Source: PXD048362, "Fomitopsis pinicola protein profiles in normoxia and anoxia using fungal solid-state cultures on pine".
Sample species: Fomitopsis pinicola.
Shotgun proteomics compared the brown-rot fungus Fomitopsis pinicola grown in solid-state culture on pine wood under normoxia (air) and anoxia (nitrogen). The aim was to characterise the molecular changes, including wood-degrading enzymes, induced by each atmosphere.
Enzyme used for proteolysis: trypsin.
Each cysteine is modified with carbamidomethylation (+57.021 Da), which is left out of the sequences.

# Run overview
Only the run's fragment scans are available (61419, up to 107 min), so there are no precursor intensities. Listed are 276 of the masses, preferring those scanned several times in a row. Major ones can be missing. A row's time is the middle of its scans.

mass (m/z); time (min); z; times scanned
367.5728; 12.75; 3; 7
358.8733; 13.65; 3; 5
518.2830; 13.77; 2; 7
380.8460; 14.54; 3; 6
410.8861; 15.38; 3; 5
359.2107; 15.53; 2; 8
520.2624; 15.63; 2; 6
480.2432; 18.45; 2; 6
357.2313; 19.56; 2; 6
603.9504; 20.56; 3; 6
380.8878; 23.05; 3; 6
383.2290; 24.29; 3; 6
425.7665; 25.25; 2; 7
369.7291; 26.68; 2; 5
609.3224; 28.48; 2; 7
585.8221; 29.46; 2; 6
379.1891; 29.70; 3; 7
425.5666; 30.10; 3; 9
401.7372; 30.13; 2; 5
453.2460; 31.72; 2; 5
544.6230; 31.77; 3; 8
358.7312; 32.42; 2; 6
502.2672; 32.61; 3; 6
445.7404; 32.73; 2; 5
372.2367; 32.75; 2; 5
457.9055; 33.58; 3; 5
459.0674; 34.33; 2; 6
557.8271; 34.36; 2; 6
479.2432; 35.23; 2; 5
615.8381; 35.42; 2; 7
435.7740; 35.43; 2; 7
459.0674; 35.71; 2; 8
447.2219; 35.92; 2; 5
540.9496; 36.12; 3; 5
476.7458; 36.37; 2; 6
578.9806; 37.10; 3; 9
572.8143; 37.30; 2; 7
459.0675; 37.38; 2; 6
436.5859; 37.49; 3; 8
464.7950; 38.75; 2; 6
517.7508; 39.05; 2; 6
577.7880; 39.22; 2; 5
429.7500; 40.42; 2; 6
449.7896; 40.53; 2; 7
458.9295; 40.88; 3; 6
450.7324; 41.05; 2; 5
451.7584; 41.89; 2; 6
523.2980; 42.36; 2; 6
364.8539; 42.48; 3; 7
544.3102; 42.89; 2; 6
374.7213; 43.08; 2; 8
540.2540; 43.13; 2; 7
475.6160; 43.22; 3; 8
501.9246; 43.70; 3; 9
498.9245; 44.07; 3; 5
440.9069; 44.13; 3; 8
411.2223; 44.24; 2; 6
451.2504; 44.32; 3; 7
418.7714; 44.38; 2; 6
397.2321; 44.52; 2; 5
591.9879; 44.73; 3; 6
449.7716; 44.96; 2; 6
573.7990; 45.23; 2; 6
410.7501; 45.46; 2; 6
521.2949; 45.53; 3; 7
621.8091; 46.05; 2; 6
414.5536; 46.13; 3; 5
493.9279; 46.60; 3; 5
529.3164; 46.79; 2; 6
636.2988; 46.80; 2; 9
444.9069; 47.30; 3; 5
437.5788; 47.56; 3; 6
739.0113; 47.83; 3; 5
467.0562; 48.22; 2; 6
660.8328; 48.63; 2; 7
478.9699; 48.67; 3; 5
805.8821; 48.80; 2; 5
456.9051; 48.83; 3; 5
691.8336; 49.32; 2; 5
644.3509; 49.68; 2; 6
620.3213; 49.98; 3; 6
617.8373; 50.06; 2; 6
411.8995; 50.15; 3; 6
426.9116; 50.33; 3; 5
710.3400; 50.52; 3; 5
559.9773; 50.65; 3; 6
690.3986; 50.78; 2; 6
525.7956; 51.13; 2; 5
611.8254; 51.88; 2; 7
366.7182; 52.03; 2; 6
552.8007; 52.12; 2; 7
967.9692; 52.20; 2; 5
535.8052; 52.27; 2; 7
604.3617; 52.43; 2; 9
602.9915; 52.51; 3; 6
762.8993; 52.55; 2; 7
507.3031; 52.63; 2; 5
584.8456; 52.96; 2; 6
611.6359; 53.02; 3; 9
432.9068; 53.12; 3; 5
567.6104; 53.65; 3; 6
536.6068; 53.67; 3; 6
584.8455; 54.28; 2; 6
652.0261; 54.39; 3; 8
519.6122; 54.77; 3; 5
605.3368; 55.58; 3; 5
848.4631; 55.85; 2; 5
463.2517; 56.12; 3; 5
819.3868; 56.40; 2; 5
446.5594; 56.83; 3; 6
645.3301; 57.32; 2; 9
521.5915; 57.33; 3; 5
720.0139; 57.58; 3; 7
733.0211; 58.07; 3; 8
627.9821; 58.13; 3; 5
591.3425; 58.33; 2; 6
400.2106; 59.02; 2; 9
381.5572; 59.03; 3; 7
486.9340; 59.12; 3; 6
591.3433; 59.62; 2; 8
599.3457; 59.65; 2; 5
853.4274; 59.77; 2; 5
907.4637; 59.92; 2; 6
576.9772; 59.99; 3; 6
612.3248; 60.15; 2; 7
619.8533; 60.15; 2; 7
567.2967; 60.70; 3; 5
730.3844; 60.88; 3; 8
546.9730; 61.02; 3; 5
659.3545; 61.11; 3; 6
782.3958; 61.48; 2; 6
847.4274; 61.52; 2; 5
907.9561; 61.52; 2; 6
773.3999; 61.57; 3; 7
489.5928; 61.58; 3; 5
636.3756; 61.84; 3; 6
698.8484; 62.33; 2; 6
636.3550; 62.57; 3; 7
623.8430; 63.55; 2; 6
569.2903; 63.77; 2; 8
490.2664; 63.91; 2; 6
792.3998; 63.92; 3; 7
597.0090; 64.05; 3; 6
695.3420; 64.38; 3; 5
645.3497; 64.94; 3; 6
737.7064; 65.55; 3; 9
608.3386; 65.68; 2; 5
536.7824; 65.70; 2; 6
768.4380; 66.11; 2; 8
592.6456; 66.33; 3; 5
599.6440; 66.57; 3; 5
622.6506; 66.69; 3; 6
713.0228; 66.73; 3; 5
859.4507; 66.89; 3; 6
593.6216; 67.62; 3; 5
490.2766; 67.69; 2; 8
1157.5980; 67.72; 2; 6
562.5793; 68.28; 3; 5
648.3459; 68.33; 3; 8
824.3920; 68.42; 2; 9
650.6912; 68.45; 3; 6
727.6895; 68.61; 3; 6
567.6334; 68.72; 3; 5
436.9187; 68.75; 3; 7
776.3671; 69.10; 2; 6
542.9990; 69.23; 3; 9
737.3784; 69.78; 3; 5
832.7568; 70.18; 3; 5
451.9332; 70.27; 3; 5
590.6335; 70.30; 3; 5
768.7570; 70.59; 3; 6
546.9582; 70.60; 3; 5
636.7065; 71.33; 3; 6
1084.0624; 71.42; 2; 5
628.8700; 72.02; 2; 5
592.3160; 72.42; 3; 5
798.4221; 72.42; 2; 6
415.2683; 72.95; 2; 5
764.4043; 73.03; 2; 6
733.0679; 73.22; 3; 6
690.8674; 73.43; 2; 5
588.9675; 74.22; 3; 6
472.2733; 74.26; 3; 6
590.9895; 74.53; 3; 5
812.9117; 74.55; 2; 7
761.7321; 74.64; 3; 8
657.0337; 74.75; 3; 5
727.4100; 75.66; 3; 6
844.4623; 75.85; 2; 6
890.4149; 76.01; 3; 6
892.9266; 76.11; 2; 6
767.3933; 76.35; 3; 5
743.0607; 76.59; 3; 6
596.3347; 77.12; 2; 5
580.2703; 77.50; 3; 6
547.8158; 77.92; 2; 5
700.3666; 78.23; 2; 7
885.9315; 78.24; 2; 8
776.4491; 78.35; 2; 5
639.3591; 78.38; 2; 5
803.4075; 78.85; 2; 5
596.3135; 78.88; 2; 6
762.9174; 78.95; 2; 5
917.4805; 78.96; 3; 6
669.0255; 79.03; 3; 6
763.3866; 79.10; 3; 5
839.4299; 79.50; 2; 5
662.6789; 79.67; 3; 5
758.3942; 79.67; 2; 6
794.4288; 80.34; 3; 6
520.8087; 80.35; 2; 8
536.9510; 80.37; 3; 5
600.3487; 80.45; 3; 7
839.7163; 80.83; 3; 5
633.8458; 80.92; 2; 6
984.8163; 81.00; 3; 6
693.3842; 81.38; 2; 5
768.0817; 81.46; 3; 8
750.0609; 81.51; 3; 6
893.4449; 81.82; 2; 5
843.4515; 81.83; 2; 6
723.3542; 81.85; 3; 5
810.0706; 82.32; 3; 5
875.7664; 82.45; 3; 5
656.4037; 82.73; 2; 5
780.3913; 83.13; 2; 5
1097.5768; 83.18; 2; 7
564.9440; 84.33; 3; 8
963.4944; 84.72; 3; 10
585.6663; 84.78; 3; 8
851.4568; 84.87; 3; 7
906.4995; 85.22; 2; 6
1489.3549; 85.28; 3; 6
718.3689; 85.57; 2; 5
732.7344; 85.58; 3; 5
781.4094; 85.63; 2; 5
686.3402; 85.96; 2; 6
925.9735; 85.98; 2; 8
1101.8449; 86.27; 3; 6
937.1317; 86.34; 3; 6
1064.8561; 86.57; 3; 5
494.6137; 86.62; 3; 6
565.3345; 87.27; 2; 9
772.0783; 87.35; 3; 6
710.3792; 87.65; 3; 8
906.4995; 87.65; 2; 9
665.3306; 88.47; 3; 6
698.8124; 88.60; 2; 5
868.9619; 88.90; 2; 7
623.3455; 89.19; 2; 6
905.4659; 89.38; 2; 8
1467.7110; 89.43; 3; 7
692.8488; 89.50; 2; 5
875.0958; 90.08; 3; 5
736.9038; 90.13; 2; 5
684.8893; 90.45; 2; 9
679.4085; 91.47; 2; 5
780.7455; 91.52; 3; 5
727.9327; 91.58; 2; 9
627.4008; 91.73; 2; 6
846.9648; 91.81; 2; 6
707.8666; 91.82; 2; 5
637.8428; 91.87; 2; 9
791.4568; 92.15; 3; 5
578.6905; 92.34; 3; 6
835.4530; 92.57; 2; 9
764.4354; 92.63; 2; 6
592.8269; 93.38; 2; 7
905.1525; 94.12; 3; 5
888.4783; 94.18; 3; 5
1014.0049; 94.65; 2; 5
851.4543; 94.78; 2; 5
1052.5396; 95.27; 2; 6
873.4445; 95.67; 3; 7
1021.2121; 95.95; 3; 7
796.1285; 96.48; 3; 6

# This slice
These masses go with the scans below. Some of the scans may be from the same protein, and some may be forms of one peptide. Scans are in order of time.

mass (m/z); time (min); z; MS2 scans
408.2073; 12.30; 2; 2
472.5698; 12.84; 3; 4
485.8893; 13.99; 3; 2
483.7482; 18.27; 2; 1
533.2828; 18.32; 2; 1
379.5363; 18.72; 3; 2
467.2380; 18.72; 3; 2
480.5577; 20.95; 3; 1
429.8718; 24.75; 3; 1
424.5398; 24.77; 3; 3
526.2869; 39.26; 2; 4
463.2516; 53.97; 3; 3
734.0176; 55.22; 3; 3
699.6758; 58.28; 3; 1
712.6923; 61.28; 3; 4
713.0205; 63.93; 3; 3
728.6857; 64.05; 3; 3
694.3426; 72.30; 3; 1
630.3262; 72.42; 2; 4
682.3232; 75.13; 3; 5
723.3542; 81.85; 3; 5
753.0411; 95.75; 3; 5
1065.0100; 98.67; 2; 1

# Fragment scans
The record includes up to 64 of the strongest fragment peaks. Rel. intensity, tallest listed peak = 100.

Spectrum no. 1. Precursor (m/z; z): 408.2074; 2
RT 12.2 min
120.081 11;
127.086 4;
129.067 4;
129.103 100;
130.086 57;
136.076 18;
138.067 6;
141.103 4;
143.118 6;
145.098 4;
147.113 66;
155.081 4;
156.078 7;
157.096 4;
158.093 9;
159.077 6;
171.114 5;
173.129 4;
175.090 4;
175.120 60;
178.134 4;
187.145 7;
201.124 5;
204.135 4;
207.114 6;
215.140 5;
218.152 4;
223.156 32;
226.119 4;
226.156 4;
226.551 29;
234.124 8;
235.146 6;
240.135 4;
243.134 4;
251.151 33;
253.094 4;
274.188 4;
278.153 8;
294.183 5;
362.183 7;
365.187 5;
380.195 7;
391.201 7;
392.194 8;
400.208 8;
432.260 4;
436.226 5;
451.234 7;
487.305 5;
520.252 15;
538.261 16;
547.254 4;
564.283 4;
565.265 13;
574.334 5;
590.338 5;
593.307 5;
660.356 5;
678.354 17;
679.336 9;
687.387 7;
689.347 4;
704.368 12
Shortlist:
  HLEASMK: 0.99
Peak assignments:
120.081 11 [?];
127.086 4 [?];
129.067 4 [?];
129.103 100 [y1-H2O];
130.086 57 [y1-NH3];
136.076 18 [?];
138.067 6 [?];
141.103 4 [?];
143.118 6 [?];
145.098 4 [?];
147.113 66 [y1];
155.081 4 [?];
156.078 7 [?];
157.096 4 [?];
158.093 9 [?];
159.077 6 [?];
171.114 5 [?];
173.129 4 [?];
175.090 4 [?];
175.120 60 [?];
178.134 4 [?];
187.145 7 [?];
201.124 5 [?];
204.135 4 [?];
207.114 6 [?];
215.140 5 [?];
218.152 4 [?];
223.156 32 [a2];
226.119 4 [b4^2];
226.156 4 [?];
226.551 29 [?];
234.124 8 [?];
235.146 6 [?];
240.135 4 [?];
243.134 4 [?];
251.151 33 [b2];
253.094 4 [?];
274.188 4 [?];
278.153 8 [y2];
294.183 5 [?];
362.183 7 [b3-H2O];
365.187 5 [y3];
380.195 7 [b3];
391.201 7 [?];
392.194 8 [?];
400.208 8 [?];
432.260 4 [?];
436.226 5 [y4];
451.234 7 [b4];
487.305 5 [?];
520.252 15 [b5-H2O];
538.261 16 [b5];
547.254 4 [y5-H2O];
564.283 4 [?];
565.265 13 [y5];
574.334 5 [?];
590.338 5 [?];
593.307 5 [?];
660.356 5 [?];
678.354 17 [y6];
679.336 9 [?];
687.387 7 [?];
689.347 4 [?];
704.368 12 [?]

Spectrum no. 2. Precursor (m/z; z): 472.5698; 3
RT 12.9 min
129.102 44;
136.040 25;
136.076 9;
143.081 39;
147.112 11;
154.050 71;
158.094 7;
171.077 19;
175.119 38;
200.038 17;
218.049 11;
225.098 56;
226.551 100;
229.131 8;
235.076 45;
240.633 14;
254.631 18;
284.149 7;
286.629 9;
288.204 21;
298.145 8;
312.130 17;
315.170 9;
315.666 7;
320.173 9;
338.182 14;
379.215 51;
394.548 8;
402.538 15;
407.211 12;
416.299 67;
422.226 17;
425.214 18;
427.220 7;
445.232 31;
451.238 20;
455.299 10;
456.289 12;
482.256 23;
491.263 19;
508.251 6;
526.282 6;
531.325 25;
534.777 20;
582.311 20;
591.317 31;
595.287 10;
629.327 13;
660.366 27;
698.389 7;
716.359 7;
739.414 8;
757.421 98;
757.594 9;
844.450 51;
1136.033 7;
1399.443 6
Shortlist:
  SM[+15.9949]ISHSPEDLRK: 0.99
Peak assignments:
129.102 44 [y1-H2O];
136.040 25 [?];
136.076 9 [?];
143.081 39 [?];
147.112 11 [y1];
154.050 71 [?];
158.094 7 [?];
171.077 19 [b2-CH4SO];
175.119 38 [?];
200.038 17 [?];
218.049 11 [?];
225.098 56 [?];
226.551 100 [?];
229.131 8 [?];
235.076 45 [b2];
240.633 14 [?];
254.631 18 [?];
284.149 7 [?];
286.629 9 [b5^2];
288.204 21 [?];
298.145 8 [?];
312.130 17 [int SHS];
315.170 9 [?];
315.666 7 [?];
320.173 9 [int ISH-H2O];
338.182 14 [int ISH];
379.215 51 [y6^2];
394.548 8 [y10^3];
402.538 15 [?];
407.211 12 [?];
416.299 67 [y3];
422.226 17 [?];
425.214 18 [int ISHS];
427.220 7 [?];
445.232 31 [?];
451.238 20 [prec-CH4SO^3];
455.299 10 [?];
456.289 12 [?];
482.256 23 [y8-H2O^2];
491.263 19 [y8^2];
508.251 6 [b5-CH4SO];
526.282 6 [?];
531.325 25 [y4];
534.777 20 [y9^2];
582.311 20 [y10-H2O^2];
591.317 31 [y10^2];
595.287 10 [b6-CH4SO];
629.327 13 [?];
660.366 27 [y5];
698.389 7 [?];
716.359 7 [?];
739.414 8 [y6-H2O];
757.421 98 [y6];
757.594 9 [?];
844.450 51 [y7];
1136.033 7 [?];
1399.443 6 [?]

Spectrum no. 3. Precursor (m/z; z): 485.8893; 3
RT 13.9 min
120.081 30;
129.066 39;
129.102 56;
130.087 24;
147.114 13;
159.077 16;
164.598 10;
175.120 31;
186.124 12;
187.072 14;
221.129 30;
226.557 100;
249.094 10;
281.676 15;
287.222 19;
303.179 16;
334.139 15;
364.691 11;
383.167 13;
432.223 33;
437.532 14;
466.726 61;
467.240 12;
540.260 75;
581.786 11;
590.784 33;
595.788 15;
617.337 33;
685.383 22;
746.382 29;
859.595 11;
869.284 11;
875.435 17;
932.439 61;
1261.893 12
Shortlist:
  GAM[+15.9949]TFGEEGKEGAR: 0.99
Peak assignments:
120.081 30 [immonium F];
129.066 39 [b2];
129.102 56 [?];
130.087 24 [?];
147.114 13 [?];
159.077 16 [int GE-CO];
164.598 10 [?];
175.120 31 [y1];
186.124 12 [int GK];
187.072 14 [int GE];
221.129 30 [?];
226.557 100 [?];
249.094 10 [?];
281.676 15 [?];
287.222 19 [?];
303.179 16 [y3];
334.139 15 [int FGE];
364.691 11 [y7-H2O^2];
383.167 13 [?];
432.223 33 [y4];
437.532 14 [?];
466.726 61 [y9^2];
467.240 12 [?];
540.260 75 [y10^2];
581.786 11 [y11-H2O^2];
590.784 33 [y11^2];
595.788 15 [?];
617.337 33 [y6];
685.383 22 [?];
746.382 29 [y7];
859.595 11 [?];
869.284 11 [?];
875.435 17 [?];
932.439 61 [y9];
1261.893 12 [?]

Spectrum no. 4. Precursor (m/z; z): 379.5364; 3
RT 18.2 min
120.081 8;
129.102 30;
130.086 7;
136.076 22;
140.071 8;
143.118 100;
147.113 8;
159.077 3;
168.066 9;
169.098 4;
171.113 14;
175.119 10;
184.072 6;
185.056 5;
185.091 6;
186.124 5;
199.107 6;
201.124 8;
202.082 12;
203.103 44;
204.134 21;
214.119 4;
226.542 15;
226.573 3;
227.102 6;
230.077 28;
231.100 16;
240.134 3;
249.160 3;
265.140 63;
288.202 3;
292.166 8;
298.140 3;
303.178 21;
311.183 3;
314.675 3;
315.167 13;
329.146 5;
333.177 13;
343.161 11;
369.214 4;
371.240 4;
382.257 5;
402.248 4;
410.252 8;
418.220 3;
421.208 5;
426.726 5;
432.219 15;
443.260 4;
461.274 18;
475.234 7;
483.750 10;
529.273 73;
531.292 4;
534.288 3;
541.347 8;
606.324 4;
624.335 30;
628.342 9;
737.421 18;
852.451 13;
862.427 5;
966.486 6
Shortlist:
  AVNDLYKEGK: 0.99
Peak assignments:
120.081 8 [?];
129.102 30 [y1-H2O];
130.086 7 [y1-NH3];
136.076 22 [immonium Y];
140.071 8 [?];
143.118 100 [a2];
147.113 8 [y1];
159.077 3 [?];
168.066 9 [?];
169.098 4 [?];
171.113 14 [b2];
175.119 10 [?];
184.072 6 [?];
185.056 5 [?];
185.091 6 [?];
186.124 5 [y2-H2O];
199.107 6 [?];
201.124 8 [?];
202.082 12 [?];
203.103 44 [?];
204.134 21 [y2];
214.119 4 [?];
226.542 15 [?];
226.573 3 [?];
227.102 6 [?];
230.077 28 [?];
231.100 16 [?];
240.134 3 [?];
249.160 3 [?];
265.140 63 [?];
288.202 3 [?];
292.166 8 [?];
298.140 3 [?];
303.178 21 [?];
311.183 3 [?];
314.675 3 [?];
315.167 13 [y3-H2O];
329.146 5 [int VND];
333.177 13 [y3];
343.161 11 [int NDL];
369.214 4 [y6^2];
371.240 4 [?];
382.257 5 [?];
402.248 4 [?];
410.252 8 [?];
418.220 3 [y7-NH3^2];
421.208 5 [int YKE];
426.726 5 [y7^2];
432.219 15 [?];
443.260 4 [y4-H2O];
461.274 18 [y4];
475.234 7 [y8-NH3^2];
483.750 10 [y8^2];
529.273 73 [?];
531.292 4 [?];
534.288 3 [?];
541.347 8 [?];
606.324 4 [y5-H2O];
624.335 30 [y5];
628.342 9 [?];
737.421 18 [y6];
852.451 13 [y7];
862.427 5 [?];
966.486 6 [y8]

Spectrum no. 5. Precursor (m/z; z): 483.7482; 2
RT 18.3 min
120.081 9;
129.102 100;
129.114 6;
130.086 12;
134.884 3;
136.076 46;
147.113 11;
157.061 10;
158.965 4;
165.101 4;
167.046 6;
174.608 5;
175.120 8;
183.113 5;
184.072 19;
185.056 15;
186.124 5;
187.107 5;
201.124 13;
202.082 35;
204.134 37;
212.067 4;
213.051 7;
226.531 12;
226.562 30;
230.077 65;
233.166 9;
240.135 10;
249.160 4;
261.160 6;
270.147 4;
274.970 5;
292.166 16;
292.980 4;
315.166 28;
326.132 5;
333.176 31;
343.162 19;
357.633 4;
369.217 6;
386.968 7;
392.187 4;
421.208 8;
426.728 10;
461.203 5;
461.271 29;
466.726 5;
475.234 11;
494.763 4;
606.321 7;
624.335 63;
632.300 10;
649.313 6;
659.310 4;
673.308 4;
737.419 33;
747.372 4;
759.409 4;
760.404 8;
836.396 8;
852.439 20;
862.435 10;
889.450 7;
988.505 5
Compared with scan 4, this peptide measures about 170.11 Da lighter. Recurring here: that scan's y2, y3, y4, y5, y6, y6^2, y7 and y7^2.
Shortlist:
  NDLYKEGK: 0.99
Peak assignments:
120.081 9 [?];
129.102 100 [y1-H2O];
129.114 6 [?];
130.086 12 [y1-NH3];
134.884 3 [?];
136.076 46 [immonium Y];
147.113 11 [y1];
157.061 10 [?];
158.965 4 [?];
165.101 4 [?];
167.046 6 [?];
174.608 5 [?];
175.120 8 [?];
183.113 5 [?];
184.072 19 [?];
185.056 15 [?];
186.124 5 [y2-H2O];
187.107 5 [y2-NH3];
201.124 13 [?];
202.082 35 [a2];
204.134 37 [y2];
212.067 4 [b2-H2O];
213.051 7 [b2-NH3];
226.531 12 [?];
226.562 30 [?];
230.077 65 [b2];
233.166 9 [?];
240.135 10 [?];
249.160 4 [?];
261.160 6 [?];
270.147 4 [?];
274.970 5 [?];
292.166 16 [int YK];
292.980 4 [?];
315.166 28 [a3];
326.132 5 [b3-NH3];
333.176 31 [y3];
343.162 19 [b3];
357.633 4 [?];
369.217 6 [y6^2];
386.968 7 [?];
392.187 4 [?];
421.208 8 [int YKE];
426.728 10 [y7^2];
461.203 5 [?];
461.271 29 [y4];
466.726 5 [?];
475.234 11 [prec-NH3^2];
494.763 4 [?];
606.321 7 [y5-H2O];
624.335 63 [y5];
632.300 10 [?];
649.313 6 [?];
659.310 4 [?];
673.308 4 [?];
737.419 33 [y6];
747.372 4 [?];
759.409 4 [?];
760.404 8 [?];
836.396 8 [?];
852.439 20 [y7];
862.435 10 [?];
889.450 7 [?];
988.505 5 [?]

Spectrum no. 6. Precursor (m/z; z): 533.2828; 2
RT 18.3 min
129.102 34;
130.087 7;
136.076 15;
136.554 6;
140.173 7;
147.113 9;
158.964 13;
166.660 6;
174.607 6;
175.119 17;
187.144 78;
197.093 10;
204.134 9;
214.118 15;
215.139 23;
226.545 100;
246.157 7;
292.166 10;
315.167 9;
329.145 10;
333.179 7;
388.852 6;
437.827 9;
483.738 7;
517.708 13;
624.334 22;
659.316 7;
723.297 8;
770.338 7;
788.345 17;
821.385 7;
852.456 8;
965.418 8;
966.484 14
Against scan 4, the neutral mass is about 71.04 Da lighter. The peaks in common include that scan's y1, y2, y3, y5 and y8.
Shortlist:
  VNDLYKEGK: 0.99
Peak assignments:
129.102 34 [y1-H2O];
130.087 7 [y1-NH3];
136.076 15 [immonium Y];
136.554 6 [?];
140.173 7 [?];
147.113 9 [y1];
158.964 13 [?];
166.660 6 [?];
174.607 6 [?];
175.119 17 [?];
187.144 78 [?];
197.093 10 [b2-NH3];
204.134 9 [y2];
214.118 15 [b2];
215.139 23 [?];
226.545 100 [?];
246.157 7 [?];
292.166 10 [?];
315.167 9 [y3-H2O];
329.145 10 [b3];
333.179 7 [y3];
388.852 6 [?];
437.827 9 [?];
483.738 7 [?];
517.708 13 [?];
624.334 22 [y5];
659.316 7 [?];
723.297 8 [?];
770.338 7 [?];
788.345 17 [?];
821.385 7 [?];
852.456 8 [?];
965.418 8 [?];
966.484 14 [y8]

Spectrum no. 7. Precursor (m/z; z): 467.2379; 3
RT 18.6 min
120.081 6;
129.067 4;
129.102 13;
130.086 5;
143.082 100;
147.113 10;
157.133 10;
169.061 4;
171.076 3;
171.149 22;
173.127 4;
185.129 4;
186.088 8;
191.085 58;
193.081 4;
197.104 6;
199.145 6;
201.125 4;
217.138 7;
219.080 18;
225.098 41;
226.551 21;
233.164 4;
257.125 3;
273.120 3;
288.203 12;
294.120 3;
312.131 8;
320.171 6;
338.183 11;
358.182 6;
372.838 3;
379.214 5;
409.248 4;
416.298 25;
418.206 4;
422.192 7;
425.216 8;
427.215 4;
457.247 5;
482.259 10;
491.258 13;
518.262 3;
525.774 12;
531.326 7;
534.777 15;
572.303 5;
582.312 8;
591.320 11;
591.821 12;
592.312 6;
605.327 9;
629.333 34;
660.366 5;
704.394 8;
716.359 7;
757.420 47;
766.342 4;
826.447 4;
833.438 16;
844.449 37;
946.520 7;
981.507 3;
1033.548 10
Relative to scan 2, this peptide measures about 16.00 Da lighter. The peaks in common include scan 2's y4, y5, y6, y6^2, y7, y8^2, y9^2 and y10^2. Shifted by that mass: that scan's b2 to 219.080.
Shortlist:
  SMISHSPEDLRK: 0.99
Peak assignments:
120.081 6 [?];
129.067 4 [?];
129.102 13 [y1-H2O];
130.086 5 [y1-NH3];
143.082 100 [?];
147.113 10 [y1];
157.133 10 [?];
169.061 4 [?];
171.076 3 [?];
171.149 22 [?];
173.127 4 [?];
185.129 4 [?];
186.088 8 [?];
191.085 58 [a2];
193.081 4 [?];
197.104 6 [?];
199.145 6 [?];
201.125 4 [?];
217.138 7 [?];
219.080 18 [b2];
225.098 41 [?];
226.551 21 [?];
233.164 4 [?];
257.125 3 [?];
273.120 3 [?];
288.203 12 [?];
294.120 3 [int SHS-H2O];
312.131 8 [int SHS];
320.171 6 [int ISH-H2O];
338.183 11 [int ISH];
358.182 6 [?];
372.838 3 [?];
379.214 5 [y6^2];
409.248 4 [?];
416.298 25 [y3];
418.206 4 [?];
422.192 7 [?];
425.216 8 [int ISHS];
427.215 4 [?];
457.247 5 [?];
482.259 10 [y8-H2O^2];
491.258 13 [y8^2];
518.262 3 [?];
525.774 12 [y9-H2O^2];
531.326 7 [y4];
534.777 15 [y9^2];
572.303 5 [?];
582.312 8 [y10-H2O^2];
591.320 11 [y10^2];
591.821 12 [y10^2 13C];
592.312 6 [?];
605.327 9 [?];
629.333 34 [?];
660.366 5 [y5];
704.394 8 [?];
716.359 7 [?];
757.420 47 [y6];
766.342 4 [?];
826.447 4 [y7-H2O];
833.438 16 [?];
844.449 37 [y7];
946.520 7 [?];
981.507 3 [y8];
1033.548 10 [?]

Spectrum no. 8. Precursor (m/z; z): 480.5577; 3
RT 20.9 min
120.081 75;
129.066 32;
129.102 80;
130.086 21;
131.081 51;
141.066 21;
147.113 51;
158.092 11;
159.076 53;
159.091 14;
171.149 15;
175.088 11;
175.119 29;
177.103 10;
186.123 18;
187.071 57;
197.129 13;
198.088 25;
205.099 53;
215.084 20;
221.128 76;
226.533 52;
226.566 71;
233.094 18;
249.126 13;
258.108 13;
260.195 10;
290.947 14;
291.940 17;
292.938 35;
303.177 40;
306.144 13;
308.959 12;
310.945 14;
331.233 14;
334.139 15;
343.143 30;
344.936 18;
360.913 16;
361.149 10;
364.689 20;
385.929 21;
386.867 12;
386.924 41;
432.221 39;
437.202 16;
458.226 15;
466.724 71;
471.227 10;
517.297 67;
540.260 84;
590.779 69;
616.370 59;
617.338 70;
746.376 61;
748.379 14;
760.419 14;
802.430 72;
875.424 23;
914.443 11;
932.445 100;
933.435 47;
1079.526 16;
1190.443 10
Against scan 3, the neutral mass is about 15.99 Da lighter. Shared peaks include that scan's y3, y4, y6, y7, y9, y9^2, y10^2 and y11^2.
Shortlist:
  GAMTFGEEGKEGAR: 0.99
Peak assignments:
120.081 75 [immonium F];
129.066 32 [b2];
129.102 80 [?];
130.086 21 [?];
131.081 51 [?];
141.066 21 [?];
147.113 51 [?];
158.092 11 [y1-NH3];
159.076 53 [?];
159.091 14 [?];
171.149 15 [?];
175.088 11 [?];
175.119 29 [y1];
177.103 10 [?];
186.123 18 [?];
187.071 57 [?];
197.129 13 [?];
198.088 25 [?];
205.099 53 [?];
215.084 20 [?];
221.128 76 [?];
226.533 52 [?];
226.566 71 [?];
233.094 18 [?];
249.126 13 [?];
258.108 13 [int EGA];
260.195 10 [?];
290.947 14 [?];
291.940 17 [?];
292.938 35 [?];
303.177 40 [y3];
306.144 13 [int TFG];
308.959 12 [?];
310.945 14 [?];
331.233 14 [?];
334.139 15 [int FGE];
343.143 30 [b4-H2O];
344.936 18 [?];
360.913 16 [?];
361.149 10 [b4];
364.689 20 [y7-H2O^2];
385.929 21 [?];
386.867 12 [?];
386.924 41 [?];
432.221 39 [y4];
437.202 16 [?];
458.226 15 [?];
466.724 71 [y9^2];
471.227 10 [?];
517.297 67 [?];
540.260 84 [y10^2];
590.779 69 [y11^2];
616.370 59 [?];
617.338 70 [y6];
746.376 61 [y7];
748.379 14 [?];
760.419 14 [?];
802.430 72 [?];
875.424 23 [y8];
914.443 11 [y9-H2O];
932.445 100 [y9];
933.435 47 [?];
1079.526 16 [y10];
1190.443 10 [?]

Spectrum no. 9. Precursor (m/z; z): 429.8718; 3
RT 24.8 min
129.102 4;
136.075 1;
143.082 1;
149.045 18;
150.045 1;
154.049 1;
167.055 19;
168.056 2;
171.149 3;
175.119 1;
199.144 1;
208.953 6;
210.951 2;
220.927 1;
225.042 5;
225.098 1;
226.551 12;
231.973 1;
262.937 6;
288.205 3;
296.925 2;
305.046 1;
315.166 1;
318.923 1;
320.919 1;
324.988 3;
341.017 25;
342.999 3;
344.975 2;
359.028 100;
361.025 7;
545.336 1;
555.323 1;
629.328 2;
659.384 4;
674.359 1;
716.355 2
Against scan 2, this peptide measures about 128.09 Da lighter. Moved by the same mass, divided by the ion's charge: that scan's y3 to 288.205 (y2 here), y6 to 629.328 (y5 here), y6^2 to 315.166 (y5^2 here), y7 to 716.355 (y6 here).
Shortlist:
  SM[+15.9949]ISHSPEDLR: 0.90
Peak assignments:
129.102 4 [?];
136.075 1 [?];
143.082 1 [?];
149.045 18 [?];
150.045 1 [?];
154.049 1 [?];
167.055 19 [?];
168.056 2 [?];
171.149 3 [?];
175.119 1 [y1];
199.144 1 [?];
208.953 6 [?];
210.951 2 [?];
220.927 1 [?];
225.042 5 [?];
225.098 1 [?];
226.551 12 [?];
231.973 1 [?];
262.937 6 [?];
288.205 3 [y2];
296.925 2 [?];
305.046 1 [?];
315.166 1 [y5^2];
318.923 1 [?];
320.919 1 [?];
324.988 3 [?];
341.017 25 [?];
342.999 3 [?];
344.975 2 [?];
359.028 100 [?];
361.025 7 [?];
545.336 1 [?];
555.323 1 [?];
629.328 2 [y5];
659.384 4 [?];
674.359 1 [?];
716.355 2 [y6]

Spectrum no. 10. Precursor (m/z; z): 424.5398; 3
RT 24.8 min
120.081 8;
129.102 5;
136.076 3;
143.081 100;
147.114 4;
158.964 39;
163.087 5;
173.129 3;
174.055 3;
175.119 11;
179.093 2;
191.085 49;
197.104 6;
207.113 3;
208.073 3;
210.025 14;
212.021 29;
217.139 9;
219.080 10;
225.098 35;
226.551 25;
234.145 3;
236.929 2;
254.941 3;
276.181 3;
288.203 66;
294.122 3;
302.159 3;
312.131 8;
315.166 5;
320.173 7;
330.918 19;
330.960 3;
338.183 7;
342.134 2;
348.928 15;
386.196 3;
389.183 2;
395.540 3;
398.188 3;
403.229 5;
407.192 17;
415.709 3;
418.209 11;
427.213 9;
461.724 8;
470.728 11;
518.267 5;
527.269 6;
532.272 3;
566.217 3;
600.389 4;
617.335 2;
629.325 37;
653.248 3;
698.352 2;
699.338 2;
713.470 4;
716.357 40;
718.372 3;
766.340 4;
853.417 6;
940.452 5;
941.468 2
Compared with scan 9, the neutral mass is about 16.00 Da lighter. The peaks in common include scan 9's y1, y2, y5, y5^2 and y6.
Shortlist:
  SMISHSPEDLR: 0.99
Peak assignments:
120.081 8 [?];
129.102 5 [?];
136.076 3 [?];
143.081 100 [?];
147.114 4 [?];
158.964 39 [?];
163.087 5 [?];
173.129 3 [?];
174.055 3 [?];
175.119 11 [y1];
179.093 2 [?];
191.085 49 [a2];
197.104 6 [int SH-CO];
207.113 3 [?];
208.073 3 [?];
210.025 14 [?];
212.021 29 [?];
217.139 9 [?];
219.080 10 [b2];
225.098 35 [int SH];
226.551 25 [?];
234.145 3 [?];
236.929 2 [?];
254.941 3 [?];
276.181 3 [?];
288.203 66 [y2];
294.122 3 [int SHS-H2O];
302.159 3 [?];
312.131 8 [int SHS];
315.166 5 [y5^2];
320.173 7 [int ISH-H2O];
330.918 19 [?];
330.960 3 [?];
338.183 7 [int ISH];
342.134 2 [?];
348.928 15 [?];
386.196 3 [?];
389.183 2 [?];
395.540 3 [?];
398.188 3 [?];
403.229 5 [y3];
407.192 17 [?];
415.709 3 [?];
418.209 11 [y7-H2O^2];
427.213 9 [y7^2];
461.724 8 [y8-H2O^2];
470.728 11 [y8^2];
518.267 5 [y9-H2O^2];
527.269 6 [y9^2];
532.272 3 [y4];
566.217 3 [?];
600.389 4 [?];
617.335 2 [?];
629.325 37 [y5];
653.248 3 [?];
698.352 2 [y6-H2O];
699.338 2 [?];
713.470 4 [?];
716.357 40 [y6];
718.372 3 [?];
766.340 4 [?];
853.417 6 [y7];
940.452 5 [y8];
941.468 2 [?]

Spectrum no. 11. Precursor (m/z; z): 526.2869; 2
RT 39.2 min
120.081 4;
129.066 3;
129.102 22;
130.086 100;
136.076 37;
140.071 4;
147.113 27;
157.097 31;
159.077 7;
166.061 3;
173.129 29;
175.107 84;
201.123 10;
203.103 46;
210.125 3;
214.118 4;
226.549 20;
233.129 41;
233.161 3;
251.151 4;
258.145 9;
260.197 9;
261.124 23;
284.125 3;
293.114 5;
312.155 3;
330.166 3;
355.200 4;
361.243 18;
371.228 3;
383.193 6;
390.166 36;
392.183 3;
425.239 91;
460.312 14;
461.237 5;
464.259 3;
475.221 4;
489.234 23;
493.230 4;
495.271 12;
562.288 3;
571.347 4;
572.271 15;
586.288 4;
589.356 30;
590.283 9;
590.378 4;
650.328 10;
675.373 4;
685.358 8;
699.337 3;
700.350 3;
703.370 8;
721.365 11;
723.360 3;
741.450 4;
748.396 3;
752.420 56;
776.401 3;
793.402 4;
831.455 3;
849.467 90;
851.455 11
Shortlist:
  TTPYEVTLK: 0.99
Peak assignments:
120.081 4 [?];
129.066 3 [?];
129.102 22 [y1-H2O];
130.086 100 [y1-NH3];
136.076 37 [immonium Y];
140.071 4 [?];
147.113 27 [y1];
157.097 31 [?];
159.077 7 [?];
166.061 3 [?];
173.129 29 [int VT-CO];
175.107 84 [a2];
201.123 10 [int VT];
203.103 46 [b2];
210.125 3 [?];
214.118 4 [?];
226.549 20 [?];
233.129 41 [int PY-CO];
233.161 3 [?];
251.151 4 [?];
258.145 9 [?];
260.197 9 [y2];
261.124 23 [int PY];
284.125 3 [?];
293.114 5 [int YE];
312.155 3 [int EVT-H2O];
330.166 3 [int EVT];
355.200 4 [?];
361.243 18 [y3];
371.228 3 [?];
383.193 6 [?];
390.166 36 [int PYE];
392.183 3 [int YEV];
425.239 91 [y7^2];
460.312 14 [y4];
461.237 5 [?];
464.259 3 [?];
475.221 4 [?];
489.234 23 [int PYEV];
493.230 4 [int YEVT];
495.271 12 [?];
562.288 3 [?];
571.347 4 [y5-H2O];
572.271 15 [?];
586.288 4 [?];
589.356 30 [y5];
590.283 9 [int PYEVT];
590.378 4 [?];
650.328 10 [?];
675.373 4 [?];
685.358 8 [?];
699.337 3 [?];
700.350 3 [?];
703.370 8 [int PYEVTL];
721.365 11 [?];
723.360 3 [?];
741.450 4 [?];
748.396 3 [?];
752.420 56 [y6];
776.401 3 [?];
793.402 4 [?];
831.455 3 [y7-H2O];
849.467 90 [y7];
851.455 11 [?]

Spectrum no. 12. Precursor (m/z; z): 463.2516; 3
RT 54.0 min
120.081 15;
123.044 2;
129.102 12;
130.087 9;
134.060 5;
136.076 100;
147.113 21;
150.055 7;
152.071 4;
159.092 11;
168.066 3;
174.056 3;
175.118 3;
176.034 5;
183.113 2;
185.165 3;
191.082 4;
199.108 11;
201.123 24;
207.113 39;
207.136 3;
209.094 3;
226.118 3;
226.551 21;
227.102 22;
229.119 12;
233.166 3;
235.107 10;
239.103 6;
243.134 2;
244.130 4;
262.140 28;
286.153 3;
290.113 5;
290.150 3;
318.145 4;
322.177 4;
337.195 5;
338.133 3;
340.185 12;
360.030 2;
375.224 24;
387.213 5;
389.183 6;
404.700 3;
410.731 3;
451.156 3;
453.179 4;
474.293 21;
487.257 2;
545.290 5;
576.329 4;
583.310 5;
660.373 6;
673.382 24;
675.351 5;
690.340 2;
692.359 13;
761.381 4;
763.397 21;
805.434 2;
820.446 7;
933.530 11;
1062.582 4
Shortlist:
  VEPELFPCLRK: 0.99
Peak assignments:
120.081 15 [immonium F];
123.044 2 [?];
129.102 12 [y1-H2O];
130.087 9 [y1-NH3];
134.060 5 [?];
136.076 100 [?];
147.113 21 [y1];
150.055 7 [?];
152.071 4 [?];
159.092 11 [?];
168.066 3 [?];
174.056 3 [?];
175.118 3 [?];
176.034 5 [?];
183.113 2 [?];
185.165 3 [?];
191.082 4 [?];
199.108 11 [?];
201.123 24 [a2];
207.113 39 [?];
207.136 3 [?];
209.094 3 [?];
226.118 3 [?];
226.551 21 [?];
227.102 22 [?];
229.119 12 [b2];
233.166 3 [?];
235.107 10 [?];
239.103 6 [?];
243.134 2 [?];
244.130 4 [?];
262.140 28 [?];
286.153 3 [?];
290.113 5 [?];
290.150 3 [?];
318.145 4 [?];
322.177 4 [int PEL-H2O];
337.195 5 [y5^2];
338.133 3 [?];
340.185 12 [int PEL];
360.030 2 [?];
375.224 24 [?];
387.213 5 [y9^3];
389.183 6 [?];
404.700 3 [?];
410.731 3 [y6^2];
451.156 3 [?];
453.179 4 [?];
474.293 21 [?];
487.257 2 [int PELF];
545.290 5 [?];
576.329 4 [y4];
583.310 5 [?];
660.373 6 [?];
673.382 24 [y5];
675.351 5 [?];
690.340 2 [?];
692.359 13 [?];
761.381 4 [?];
763.397 21 [?];
805.434 2 [?];
820.446 7 [y6];
933.530 11 [y7];
1062.582 4 [y8]

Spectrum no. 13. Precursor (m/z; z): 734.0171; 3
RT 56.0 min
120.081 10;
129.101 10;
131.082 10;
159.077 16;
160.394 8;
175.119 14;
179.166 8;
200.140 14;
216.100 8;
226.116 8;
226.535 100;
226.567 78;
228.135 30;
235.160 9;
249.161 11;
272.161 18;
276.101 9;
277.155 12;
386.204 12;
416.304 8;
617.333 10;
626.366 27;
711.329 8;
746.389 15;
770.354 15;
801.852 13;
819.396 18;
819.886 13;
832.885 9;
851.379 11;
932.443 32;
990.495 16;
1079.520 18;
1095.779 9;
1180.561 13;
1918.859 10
Against scan 3, the neutral mass is about 744.38 Da heavier. Recurring here: scan 3's y1, y6, y7 and y9.
Shortlist:
  SALNIVM[+15.9949]GAM[+15.9949]TFGEEGKEGAR: 0.99
Peak assignments:
120.081 10 [immonium F];
129.101 10 [?];
131.082 10 [a2];
159.077 16 [b2];
160.394 8 [?];
175.119 14 [y1];
179.166 8 [?];
200.140 14 [?];
216.100 8 [?];
226.116 8 [?];
226.535 100 [?];
226.567 78 [?];
228.135 30 [?];
235.160 9 [?];
249.161 11 [?];
272.161 18 [b3];
276.101 9 [int M[+15.9949]GA];
277.155 12 [?];
386.204 12 [b4];
416.304 8 [?];
617.333 10 [y6];
626.366 27 [?];
711.329 8 [?];
746.389 15 [y7];
770.354 15 [?];
801.852 13 [y15^2];
819.396 18 [?];
819.886 13 [?];
832.885 9 [?];
851.379 11 [y16^2];
932.443 32 [y9];
990.495 16 [?];
1079.520 18 [y10];
1095.779 9 [?];
1180.561 13 [y11];
1918.859 10 [?]

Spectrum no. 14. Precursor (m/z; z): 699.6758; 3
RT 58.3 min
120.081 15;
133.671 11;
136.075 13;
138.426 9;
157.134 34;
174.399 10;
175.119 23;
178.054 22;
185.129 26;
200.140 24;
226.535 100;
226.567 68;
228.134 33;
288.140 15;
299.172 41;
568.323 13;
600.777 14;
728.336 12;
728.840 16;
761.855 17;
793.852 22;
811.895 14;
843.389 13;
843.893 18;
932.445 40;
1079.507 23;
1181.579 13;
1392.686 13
Relative to scan 13, this peptide measures about 103.02 Da lighter. Recurring here: that scan's y1, y9 and y10.
Shortlist:
  ALNIVMGAM[+15.9949]TFGEEGKEGAR: 0.80
  ALNIVM[+15.9949]GAMTFGEEGKEGAR: 0.10
Peak assignments under the best match:
120.081 15 [immonium F];
133.671 11 [?];
136.075 13 [?];
138.426 9 [?];
157.134 34 [a2];
174.399 10 [?];
175.119 23 [y1];
178.054 22 [?];
185.129 26 [b2];
200.140 24 [?];
226.535 100 [?];
226.567 68 [?];
228.134 33 [?];
288.140 15 [int VMG];
299.172 41 [b3];
568.323 13 [?];
600.777 14 [?];
728.336 12 [y14^2];
728.840 16 [y14^2 13C];
761.855 17 [y15-CH4SO^2];
793.852 22 [y15^2];
811.895 14 [?];
843.389 13 [y16^2];
843.893 18 [y16^2 13C];
932.445 40 [y9];
1079.507 23 [y10];
1181.579 13 [?];
1392.686 13 [?]

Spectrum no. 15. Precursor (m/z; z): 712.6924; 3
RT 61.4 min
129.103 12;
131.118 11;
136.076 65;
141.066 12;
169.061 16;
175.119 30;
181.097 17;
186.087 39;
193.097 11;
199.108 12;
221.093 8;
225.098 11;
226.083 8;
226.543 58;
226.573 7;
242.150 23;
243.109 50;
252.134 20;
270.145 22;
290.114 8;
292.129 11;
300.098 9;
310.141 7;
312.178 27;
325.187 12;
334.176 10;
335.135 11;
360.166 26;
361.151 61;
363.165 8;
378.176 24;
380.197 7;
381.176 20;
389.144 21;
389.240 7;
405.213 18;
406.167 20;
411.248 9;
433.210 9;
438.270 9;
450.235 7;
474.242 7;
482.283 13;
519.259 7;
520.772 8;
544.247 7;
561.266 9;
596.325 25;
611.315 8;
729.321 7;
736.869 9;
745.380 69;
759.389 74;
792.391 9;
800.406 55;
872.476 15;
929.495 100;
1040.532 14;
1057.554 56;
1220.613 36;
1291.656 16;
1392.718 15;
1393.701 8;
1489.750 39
Shortlist:
  ANGYIQPTAYQGIYNAVHR: 0.99
Peak assignments:
129.103 12 [?];
131.118 11 [?];
136.076 65 [immonium Y];
141.066 12 [?];
169.061 16 [b2-NH3];
175.119 30 [y1];
181.097 17 [int PT-H2O];
186.087 39 [b2];
193.097 11 [int GY-CO];
199.108 12 [int PT];
221.093 8 [int GY];
225.098 11 [b3-H2O];
226.083 8 [b3-NH3];
226.543 58 [?];
226.573 7 [?];
242.150 23 [int IQ];
243.109 50 [b3];
252.134 20 [int PTA-H2O];
270.145 22 [int PTA];
290.114 8 [?];
292.129 11 [int YQ];
300.098 9 [?];
310.141 7 [?];
312.178 27 [y2];
325.187 12 [?];
334.176 10 [int GYI];
335.135 11 [int NGY];
360.166 26 [?];
361.151 61 [?];
363.165 8 [int AYQ];
378.176 24 [a4];
380.197 7 [y6^2];
381.176 20 [?];
389.144 21 [b4-NH3];
389.240 7 [?];
405.213 18 [int YIQ];
406.167 20 [b4];
411.248 9 [y3];
433.210 9 [int PTAY];
438.270 9 [?];
450.235 7 [?];
474.242 7 [?];
482.283 13 [y4];
519.259 7 [b5];
520.772 8 [y9-NH3^2];
544.247 7 [?];
561.266 9 [int PTAYQ];
596.325 25 [y5];
611.315 8 [?];
729.321 7 [?];
736.869 9 [y13-NH3^2];
745.380 69 [y13^2];
759.389 74 [y6];
792.391 9 [?];
800.406 55 [y14-H2O^2];
872.476 15 [y7];
929.495 100 [y8];
1040.532 14 [y9-NH3];
1057.554 56 [y9];
1220.613 36 [y10];
1291.656 16 [y11];
1392.718 15 [?];
1393.701 8 [?];
1489.750 39 [y13]

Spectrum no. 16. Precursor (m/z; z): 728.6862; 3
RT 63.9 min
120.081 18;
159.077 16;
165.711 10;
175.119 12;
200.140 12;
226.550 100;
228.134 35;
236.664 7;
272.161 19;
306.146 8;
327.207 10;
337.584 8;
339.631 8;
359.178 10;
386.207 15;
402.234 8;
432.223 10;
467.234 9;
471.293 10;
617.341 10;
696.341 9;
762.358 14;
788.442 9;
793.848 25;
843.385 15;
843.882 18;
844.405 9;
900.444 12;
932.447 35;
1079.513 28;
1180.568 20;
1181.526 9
Relative to scan 13, the neutral mass is about 15.99 Da lighter. Recurring here: that scan's b2, b3, b4, y1, y6, y9, y10 and y11. Shifted by that mass, divided by the ion's charge: that scan's y15^2 to 793.848, y16^2 to 843.385.
Shortlist:
  SALNIVM[+15.9949]GAMTFGEEGKEGAR: 0.70
  SALNIVMGAM[+15.9949]TFGEEGKEGAR: 0.30
Peak assignments under the best match:
120.081 18 [immonium F];
159.077 16 [b2];
165.711 10 [?];
175.119 12 [y1];
200.140 12 [int LN-CO];
226.550 100 [?];
228.134 35 [int LN];
236.664 7 [?];
272.161 19 [b3];
306.146 8 [int TFG];
327.207 10 [?];
337.584 8 [?];
339.631 8 [?];
359.178 10 [?];
386.207 15 [b4];
402.234 8 [?];
432.223 10 [y4];
467.234 9 [?];
471.293 10 [?];
617.341 10 [y6];
696.341 9 [?];
762.358 14 [?];
788.442 9 [?];
793.848 25 [y15^2];
843.385 15 [y16^2];
843.882 18 [y16^2 13C];
844.405 9 [?];
900.444 12 [?];
932.447 35 [y9];
1079.513 28 [y10];
1180.568 20 [y11];
1181.526 9 [?]

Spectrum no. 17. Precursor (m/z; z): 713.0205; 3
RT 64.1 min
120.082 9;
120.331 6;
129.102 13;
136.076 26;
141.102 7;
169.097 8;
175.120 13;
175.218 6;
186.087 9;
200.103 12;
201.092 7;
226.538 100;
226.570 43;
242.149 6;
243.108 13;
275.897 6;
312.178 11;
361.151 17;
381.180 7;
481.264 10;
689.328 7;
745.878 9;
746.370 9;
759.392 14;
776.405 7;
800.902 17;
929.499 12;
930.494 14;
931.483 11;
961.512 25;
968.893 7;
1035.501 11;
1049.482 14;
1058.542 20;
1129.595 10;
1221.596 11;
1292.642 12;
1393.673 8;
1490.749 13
Compared with scan 15, the neutral mass is about 0.98 Da heavier. The peaks in common include that scan's b2, b3, y1, y2, y6 and y8. Moved by the same mass, divided by the ion's charge: scan 15's y9 to 1058.542, y10 to 1221.596, y11 to 1292.642, y13 to 1490.749, y13^2 to 745.878.
Shortlist:
  ANGYIQPTAYQ[+0.9840]GIYNAVHR: 0.98
Peak assignments:
120.082 9 [?];
120.331 6 [?];
129.102 13 [?];
136.076 26 [immonium Y];
141.102 7 [?];
169.097 8 [?];
175.120 13 [y1];
175.218 6 [?];
186.087 9 [b2];
200.103 12 [?];
201.092 7 [?];
226.538 100 [?];
226.570 43 [?];
242.149 6 [?];
243.108 13 [b3];
275.897 6 [?];
312.178 11 [y2];
361.151 17 [?];
381.180 7 [?];
481.264 10 [?];
689.328 7 [?];
745.878 9 [y13^2];
746.370 9 [?];
759.392 14 [y6];
776.405 7 [?];
800.902 17 [y14-H2O^2];
929.499 12 [y8];
930.494 14 [?];
931.483 11 [?];
961.512 25 [?];
968.893 7 [?];
1035.501 11 [?];
1049.482 14 [?];
1058.542 20 [y9];
1129.595 10 [?];
1221.596 11 [y10];
1292.642 12 [y11];
1393.673 8 [y12];
1490.749 13 [y13]

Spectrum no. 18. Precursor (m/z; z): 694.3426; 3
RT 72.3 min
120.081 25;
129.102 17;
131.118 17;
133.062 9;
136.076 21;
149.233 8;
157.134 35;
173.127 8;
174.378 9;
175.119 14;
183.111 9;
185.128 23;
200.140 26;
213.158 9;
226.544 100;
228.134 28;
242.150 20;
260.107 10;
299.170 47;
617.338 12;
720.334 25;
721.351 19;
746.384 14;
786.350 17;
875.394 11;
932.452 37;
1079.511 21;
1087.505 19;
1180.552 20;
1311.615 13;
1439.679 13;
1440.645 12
Compared with scan 8, this peptide measures about 641.35 Da heavier. The peaks in common include that scan's y1, y6, y7, y9 and y10.
Shortlist:
  ALNIVMGAMTFGEEGKEGAR: 0.99
Peak assignments:
120.081 25 [immonium F];
129.102 17 [?];
131.118 17 [?];
133.062 9 [?];
136.076 21 [?];
149.233 8 [?];
157.134 35 [a2];
173.127 8 [?];
174.378 9 [?];
175.119 14 [y1];
183.111 9 [?];
185.128 23 [b2];
200.140 26 [int LN-CO];
213.158 9 [int IV];
226.544 100 [?];
228.134 28 [int LN];
242.150 20 [?];
260.107 10 [int MGA];
299.170 47 [b3];
617.338 12 [y6];
720.334 25 [y14^2];
721.351 19 [?];
746.384 14 [y7];
786.350 17 [?];
875.394 11 [?];
932.452 37 [y9];
1079.511 21 [y10];
1087.505 19 [?];
1180.552 20 [y11];
1311.615 13 [y12];
1439.679 13 [y14];
1440.645 12 [?]

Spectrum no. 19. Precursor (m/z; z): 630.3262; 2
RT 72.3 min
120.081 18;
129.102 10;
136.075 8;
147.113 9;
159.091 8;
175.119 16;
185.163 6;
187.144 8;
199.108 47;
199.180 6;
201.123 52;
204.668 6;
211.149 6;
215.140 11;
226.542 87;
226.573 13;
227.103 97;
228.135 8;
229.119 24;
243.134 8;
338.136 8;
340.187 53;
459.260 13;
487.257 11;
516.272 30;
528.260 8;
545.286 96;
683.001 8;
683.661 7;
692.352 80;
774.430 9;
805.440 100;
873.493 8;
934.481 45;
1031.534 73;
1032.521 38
Against scan 12, the neutral mass is about 128.10 Da lighter. Shared peaks include that scan's b2. Moved by the same mass: that scan's y5 to 545.286 (y4 here), y6 to 692.352 (y5 here), y7 to 805.440 (y6 here), y8 to 934.481 (y7 here).
Shortlist:
  VEPELFPCLR: 0.99
Peak assignments:
120.081 18 [immonium F];
129.102 10 [?];
136.075 8 [?];
147.113 9 [?];
159.091 8 [?];
175.119 16 [y1];
185.163 6 [?];
187.144 8 [?];
199.108 47 [int EP-CO];
199.180 6 [?];
201.123 52 [a2];
204.668 6 [?];
211.149 6 [?];
215.140 11 [int EL-CO];
226.542 87 [?];
226.573 13 [?];
227.103 97 [int EP];
228.135 8 [?];
229.119 24 [b2];
243.134 8 [int EL];
338.136 8 [?];
340.187 53 [int PEL];
459.260 13 [?];
487.257 11 [int PELF];
516.272 30 [y8^2];
528.260 8 [y4-NH3];
545.286 96 [y4];
683.001 8 [?];
683.661 7 [?];
692.352 80 [y5];
774.430 9 [?];
805.440 100 [y6];
873.493 8 [?];
934.481 45 [y7];
1031.534 73 [y8];
1032.521 38 [?]

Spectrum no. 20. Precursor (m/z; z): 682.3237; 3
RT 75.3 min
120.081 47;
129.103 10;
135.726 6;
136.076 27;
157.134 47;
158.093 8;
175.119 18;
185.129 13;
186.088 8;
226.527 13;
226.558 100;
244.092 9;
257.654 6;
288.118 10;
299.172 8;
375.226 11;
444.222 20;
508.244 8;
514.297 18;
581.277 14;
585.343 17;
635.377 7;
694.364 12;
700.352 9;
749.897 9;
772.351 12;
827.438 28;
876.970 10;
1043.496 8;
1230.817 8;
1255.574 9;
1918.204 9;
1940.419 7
Shortlist:
  ALNADQLEM[+15.9949]WYLHGPDR: 0.90
Peak assignments:
120.081 47 [?];
129.103 10 [?];
135.726 6 [?];
136.076 27 [immonium Y];
157.134 47 [a2];
158.093 8 [y1-NH3];
175.119 18 [y1];
185.129 13 [b2];
186.088 8 [?];
226.527 13 [?];
226.558 100 [?];
244.092 9 [?];
257.654 6 [?];
288.118 10 [?];
299.172 8 [b3];
375.226 11 [?];
444.222 20 [y4];
508.244 8 [?];
514.297 18 [?];
581.277 14 [y5];
585.343 17 [?];
635.377 7 [?];
694.364 12 [y6];
700.352 9 [?];
749.897 9 [?];
772.351 12 [y12-NH3^2];
827.438 28 [?];
876.970 10 [?];
1043.496 8 [?];
1230.817 8 [?];
1255.574 9 [?];
1918.204 9 [?];
1940.419 7 [?]

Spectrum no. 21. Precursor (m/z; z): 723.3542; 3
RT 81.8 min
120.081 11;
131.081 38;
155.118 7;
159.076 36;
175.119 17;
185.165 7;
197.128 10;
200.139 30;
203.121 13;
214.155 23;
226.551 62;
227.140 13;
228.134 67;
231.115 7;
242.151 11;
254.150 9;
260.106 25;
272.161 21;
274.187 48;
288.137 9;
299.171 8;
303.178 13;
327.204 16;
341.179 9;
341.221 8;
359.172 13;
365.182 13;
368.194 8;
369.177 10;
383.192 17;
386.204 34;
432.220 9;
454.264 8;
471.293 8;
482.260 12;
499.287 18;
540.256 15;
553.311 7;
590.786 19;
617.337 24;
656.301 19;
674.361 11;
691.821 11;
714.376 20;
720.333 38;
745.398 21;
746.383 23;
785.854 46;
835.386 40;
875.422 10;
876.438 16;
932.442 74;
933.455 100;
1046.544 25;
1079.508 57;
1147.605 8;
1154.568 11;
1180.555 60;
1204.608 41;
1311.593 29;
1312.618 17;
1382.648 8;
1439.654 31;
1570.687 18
Against scan 13, the neutral mass is about 31.99 Da lighter. Recurring here: that scan's b3, b4, y1, y6, y7, y9, y10 and y11. Moved by the same mass, divided by the ion's charge: scan 13's y15^2 to 785.854, y16^2 to 835.386.
Shortlist:
  SALNIVMGAMTFGEEGKEGAR: 0.99
Peak assignments:
120.081 11 [immonium F];
131.081 38 [a2];
155.118 7 [?];
159.076 36 [b2];
175.119 17 [y1];
185.165 7 [?];
197.128 10 [?];
200.139 30 [int LN-CO];
203.121 13 [int VM-CO];
214.155 23 [?];
226.551 62 [?];
227.140 13 [?];
228.134 67 [int LN];
231.115 7 [int VM];
242.151 11 [?];
254.150 9 [b3-H2O];
260.106 25 [int MGA];
272.161 21 [b3];
274.187 48 [?];
288.137 9 [int VMG];
299.171 8 [?];
303.178 13 [y3];
327.204 16 [int NIV];
341.179 9 [?];
341.221 8 [int LNI];
359.172 13 [int VMGA];
365.182 13 [y7-NH3^2];
368.194 8 [b4-H2O];
369.177 10 [b4-NH3];
383.192 17 [?];
386.204 34 [b4];
432.220 9 [y4];
454.264 8 [?];
471.293 8 [a5];
482.260 12 [b5-NH3];
499.287 18 [b5];
540.256 15 [y10^2];
553.311 7 [?];
590.786 19 [y11^2];
617.337 24 [y6];
656.301 19 [y12^2];
674.361 11 [?];
691.821 11 [y13^2];
714.376 20 [?];
720.333 38 [y14^2];
745.398 21 [?];
746.383 23 [y7];
785.854 46 [y15^2];
835.386 40 [y16^2];
875.422 10 [y8];
876.438 16 [?];
932.442 74 [y9];
933.455 100 [?];
1046.544 25 [?];
1079.508 57 [y10];
1147.605 8 [?];
1154.568 11 [?];
1180.555 60 [y11];
1204.608 41 [?];
1311.593 29 [y12];
1312.618 17 [?];
1382.648 8 [y13];
1439.654 31 [y14];
1570.687 18 [y15]
Probable second peptide in the scan: QLGTLGMAWVDVR, charge 2, m/z 723.38; its peaks: 242.151 (b2), 274.187 (y2), 299.171 (b3), 674.361 (y5), 745.398 (y6), 876.438 (y7), 933.455 (y8), 1046.544 (y9), 1204.608 (y11)

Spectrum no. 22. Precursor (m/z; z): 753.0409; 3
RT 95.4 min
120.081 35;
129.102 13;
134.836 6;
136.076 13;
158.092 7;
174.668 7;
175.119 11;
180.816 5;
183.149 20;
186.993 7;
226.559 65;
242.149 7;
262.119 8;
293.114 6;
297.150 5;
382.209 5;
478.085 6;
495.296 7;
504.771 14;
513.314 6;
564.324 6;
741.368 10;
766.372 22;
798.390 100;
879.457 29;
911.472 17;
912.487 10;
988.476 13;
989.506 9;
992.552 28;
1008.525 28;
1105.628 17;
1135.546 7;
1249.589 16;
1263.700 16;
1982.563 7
Shortlist:
  KYGISFYEFNPLGGGFFTGR: 0.90
Peak assignments:
120.081 35 [immonium F];
129.102 13 [?];
134.836 6 [?];
136.076 13 [immonium Y];
158.092 7 [y1-NH3];
174.668 7 [?];
175.119 11 [y1];
180.816 5 [?];
183.149 20 [?];
186.993 7 [?];
226.559 65 [?];
242.149 7 [?];
262.119 8 [int FN];
293.114 6 [int YE];
297.150 5 [?];
382.209 5 [int NPLG];
478.085 6 [?];
495.296 7 [?];
504.771 14 [y10^2];
513.314 6 [?];
564.324 6 [?];
741.368 10 [y7];
766.372 22 [?];
798.390 100 [y8];
879.457 29 [?];
911.472 17 [y9];
912.487 10 [?];
988.476 13 [b8];
989.506 9 [?];
992.552 28 [?];
1008.525 28 [y10];
1105.628 17 [?];
1135.546 7 [b9];
1249.589 16 [b10];
1263.700 16 [?];
1982.563 7 [?]
Probable second peptide in the scan: GAIGTLLISDELFR, charge 2, m/z 752.92; its peaks: 242.149 (b3), 766.372 (y6), 879.457 (y7), 1105.628 (y9), 1263.700 (y11)

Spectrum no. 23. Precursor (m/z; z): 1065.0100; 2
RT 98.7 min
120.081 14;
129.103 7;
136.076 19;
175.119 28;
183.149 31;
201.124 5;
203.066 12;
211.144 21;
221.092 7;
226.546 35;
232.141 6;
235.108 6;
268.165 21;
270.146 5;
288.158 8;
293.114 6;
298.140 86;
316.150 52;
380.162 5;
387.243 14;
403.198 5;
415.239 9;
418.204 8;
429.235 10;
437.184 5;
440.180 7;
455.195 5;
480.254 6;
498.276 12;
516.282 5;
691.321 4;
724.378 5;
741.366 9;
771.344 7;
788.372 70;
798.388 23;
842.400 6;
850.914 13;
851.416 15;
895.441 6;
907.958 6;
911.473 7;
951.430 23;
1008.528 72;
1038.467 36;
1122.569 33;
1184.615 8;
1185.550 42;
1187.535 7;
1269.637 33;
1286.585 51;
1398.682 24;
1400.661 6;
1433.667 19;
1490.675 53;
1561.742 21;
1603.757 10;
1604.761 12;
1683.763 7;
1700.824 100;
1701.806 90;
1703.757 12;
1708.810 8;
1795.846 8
Compared with scan 22, the neutral mass is about 128.10 Da lighter. Recurring here: that scan's y1, y7, y8, y9 and y10.
Shortlist:
  YGISFYEFNPLGGGFFTGR: 0.99
Peak assignments:
120.081 14 [immonium F];
129.103 7 [?];
136.076 19 [immonium Y];
175.119 28 [y1];
183.149 31 [?];
201.124 5 [?];
203.066 12 [?];
211.144 21 [?];
221.092 7 [b2];
226.546 35 [?];
232.141 6 [y2];
235.108 6 [?];
268.165 21 [int PLG];
270.146 5 [?];
288.158 8 [?];
293.114 6 [?];
298.140 86 [?];
316.150 52 [?];
380.162 5 [?];
387.243 14 [?];
403.198 5 [b4-H2O];
415.239 9 [?];
418.204 8 [?];
429.235 10 [?];
437.184 5 [?];
440.180 7 [int FYE];
455.195 5 [?];
480.254 6 [y4];
498.276 12 [?];
516.282 5 [?];
691.321 4 [?];
724.378 5 [?];
741.366 9 [y7];
771.344 7 [?];
788.372 70 [?];
798.388 23 [y8];
842.400 6 [?];
850.914 13 [?];
851.416 15 [?];
895.441 6 [?];
907.958 6 [?];
911.473 7 [y9];
951.430 23 [?];
1008.528 72 [y10];
1038.467 36 [?];
1122.569 33 [y11];
1184.615 8 [?];
1185.550 42 [?];
1187.535 7 [?];
1269.637 33 [y12];
1286.585 51 [?];
1398.682 24 [y13];
1400.661 6 [?];
1433.667 19 [?];
1490.675 53 [?];
1561.742 21 [y14];
1603.757 10 [?];
1604.761 12 [?];
1683.763 7 [?];
1700.824 100 [?];
1701.806 90 [?];
1703.757 12 [?];
1708.810 8 [y15];
1795.846 8 [y16]

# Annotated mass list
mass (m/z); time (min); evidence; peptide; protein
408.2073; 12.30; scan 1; HLEASMK; NADP-dependent oxidoreductase domain-containing protein (S8FCD8)
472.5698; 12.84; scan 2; SM[+15.9949]ISHSPEDLRK; NADP-dependent oxidoreductase domain-containing protein (S8FCD8)
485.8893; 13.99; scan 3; GAM[+15.9949]TFGEEGKEGAR; NADP-dependent oxidoreductase domain-containing protein (S8FCD8)
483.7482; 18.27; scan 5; NDLYKEGK; NADP-dependent oxidoreductase domain-containing protein (S8FCD8)
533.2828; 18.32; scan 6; VNDLYKEGK; NADP-dependent oxidoreductase domain-containing protein (S8FCD8)
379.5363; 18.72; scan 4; AVNDLYKEGK; NADP-dependent oxidoreductase domain-containing protein (S8FCD8)
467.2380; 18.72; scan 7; SMISHSPEDLRK; NADP-dependent oxidoreductase domain-containing protein (S8FCD8)
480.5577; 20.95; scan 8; GAMTFGEEGKEGAR; NADP-dependent oxidoreductase domain-containing protein (S8FCD8)
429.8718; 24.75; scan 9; SM[+15.9949]ISHSPEDLR; NADP-dependent oxidoreductase domain-containing protein (S8FCD8)
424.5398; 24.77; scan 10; SMISHSPEDLR; NADP-dependent oxidoreductase domain-containing protein (S8FCD8)
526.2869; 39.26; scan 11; TTPYEVTLK; NADP-dependent oxidoreductase domain-containing protein (S8FCD8)
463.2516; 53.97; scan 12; VEPELFPCLRK; NADP-dependent oxidoreductase domain-containing protein (S8FCD8)
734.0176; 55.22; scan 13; SALNIVM[+15.9949]GAM[+15.9949]TFGEEGKEGAR; NADP-dependent oxidoreductase domain-containing protein (S8FCD8)
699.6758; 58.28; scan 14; ALNIVMGAM[+15.9949]TFGEEGKEGAR (site uncertain); NADP-dependent oxidoreductase domain-containing protein (S8FCD8)
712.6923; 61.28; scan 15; ANGYIQPTAYQGIYNAVHR; NADP-dependent oxidoreductase domain-containing protein (S8FCD8)
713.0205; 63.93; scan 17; ANGYIQPTAYQ[+0.9840]GIYNAVHR; NADP-dependent oxidoreductase domain-containing protein (S8FCD8)
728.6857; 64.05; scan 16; SALNIVM[+15.9949]GAMTFGEEGKEGAR (site uncertain); NADP-dependent oxidoreductase domain-containing protein (S8FCD8)
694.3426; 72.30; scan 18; ALNIVMGAMTFGEEGKEGAR; NADP-dependent oxidoreductase domain-containing protein (S8FCD8)
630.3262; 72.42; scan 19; VEPELFPCLR; NADP-dependent oxidoreductase domain-containing protein (S8FCD8)
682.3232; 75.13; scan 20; ALNADQLEM[+15.9949]WYLHGPDR; NADP-dependent oxidoreductase domain-containing protein (S8FCD8)
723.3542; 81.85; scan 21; SALNIVMGAMTFGEEGKEGAR; NADP-dependent oxidoreductase domain-containing protein (S8FCD8)
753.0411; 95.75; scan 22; KYGISFYEFNPLGGGFFTGR; NADP-dependent oxidoreductase domain-containing protein (S8FCD8)
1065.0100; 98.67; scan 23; YGISFYEFNPLGGGFFTGR; NADP-dependent oxidoreductase domain-containing protein (S8FCD8)

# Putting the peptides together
- Scans 1, 2, 3, 4, 5, 6, 7, 8, 9, 10, 11, 12, 13, 14, 15, 16, 17, 18, 19, 20, 21, 22 and 23: 16 peptides of NADP-dependent oxidoreductase domain-containing protein (FOMPIDRAFT_1124669, S8FCD8, Fomitopsis schrenkii). These scans cover residues 7-27, 95-149, 172-190 and 192-221 of its 340 residues.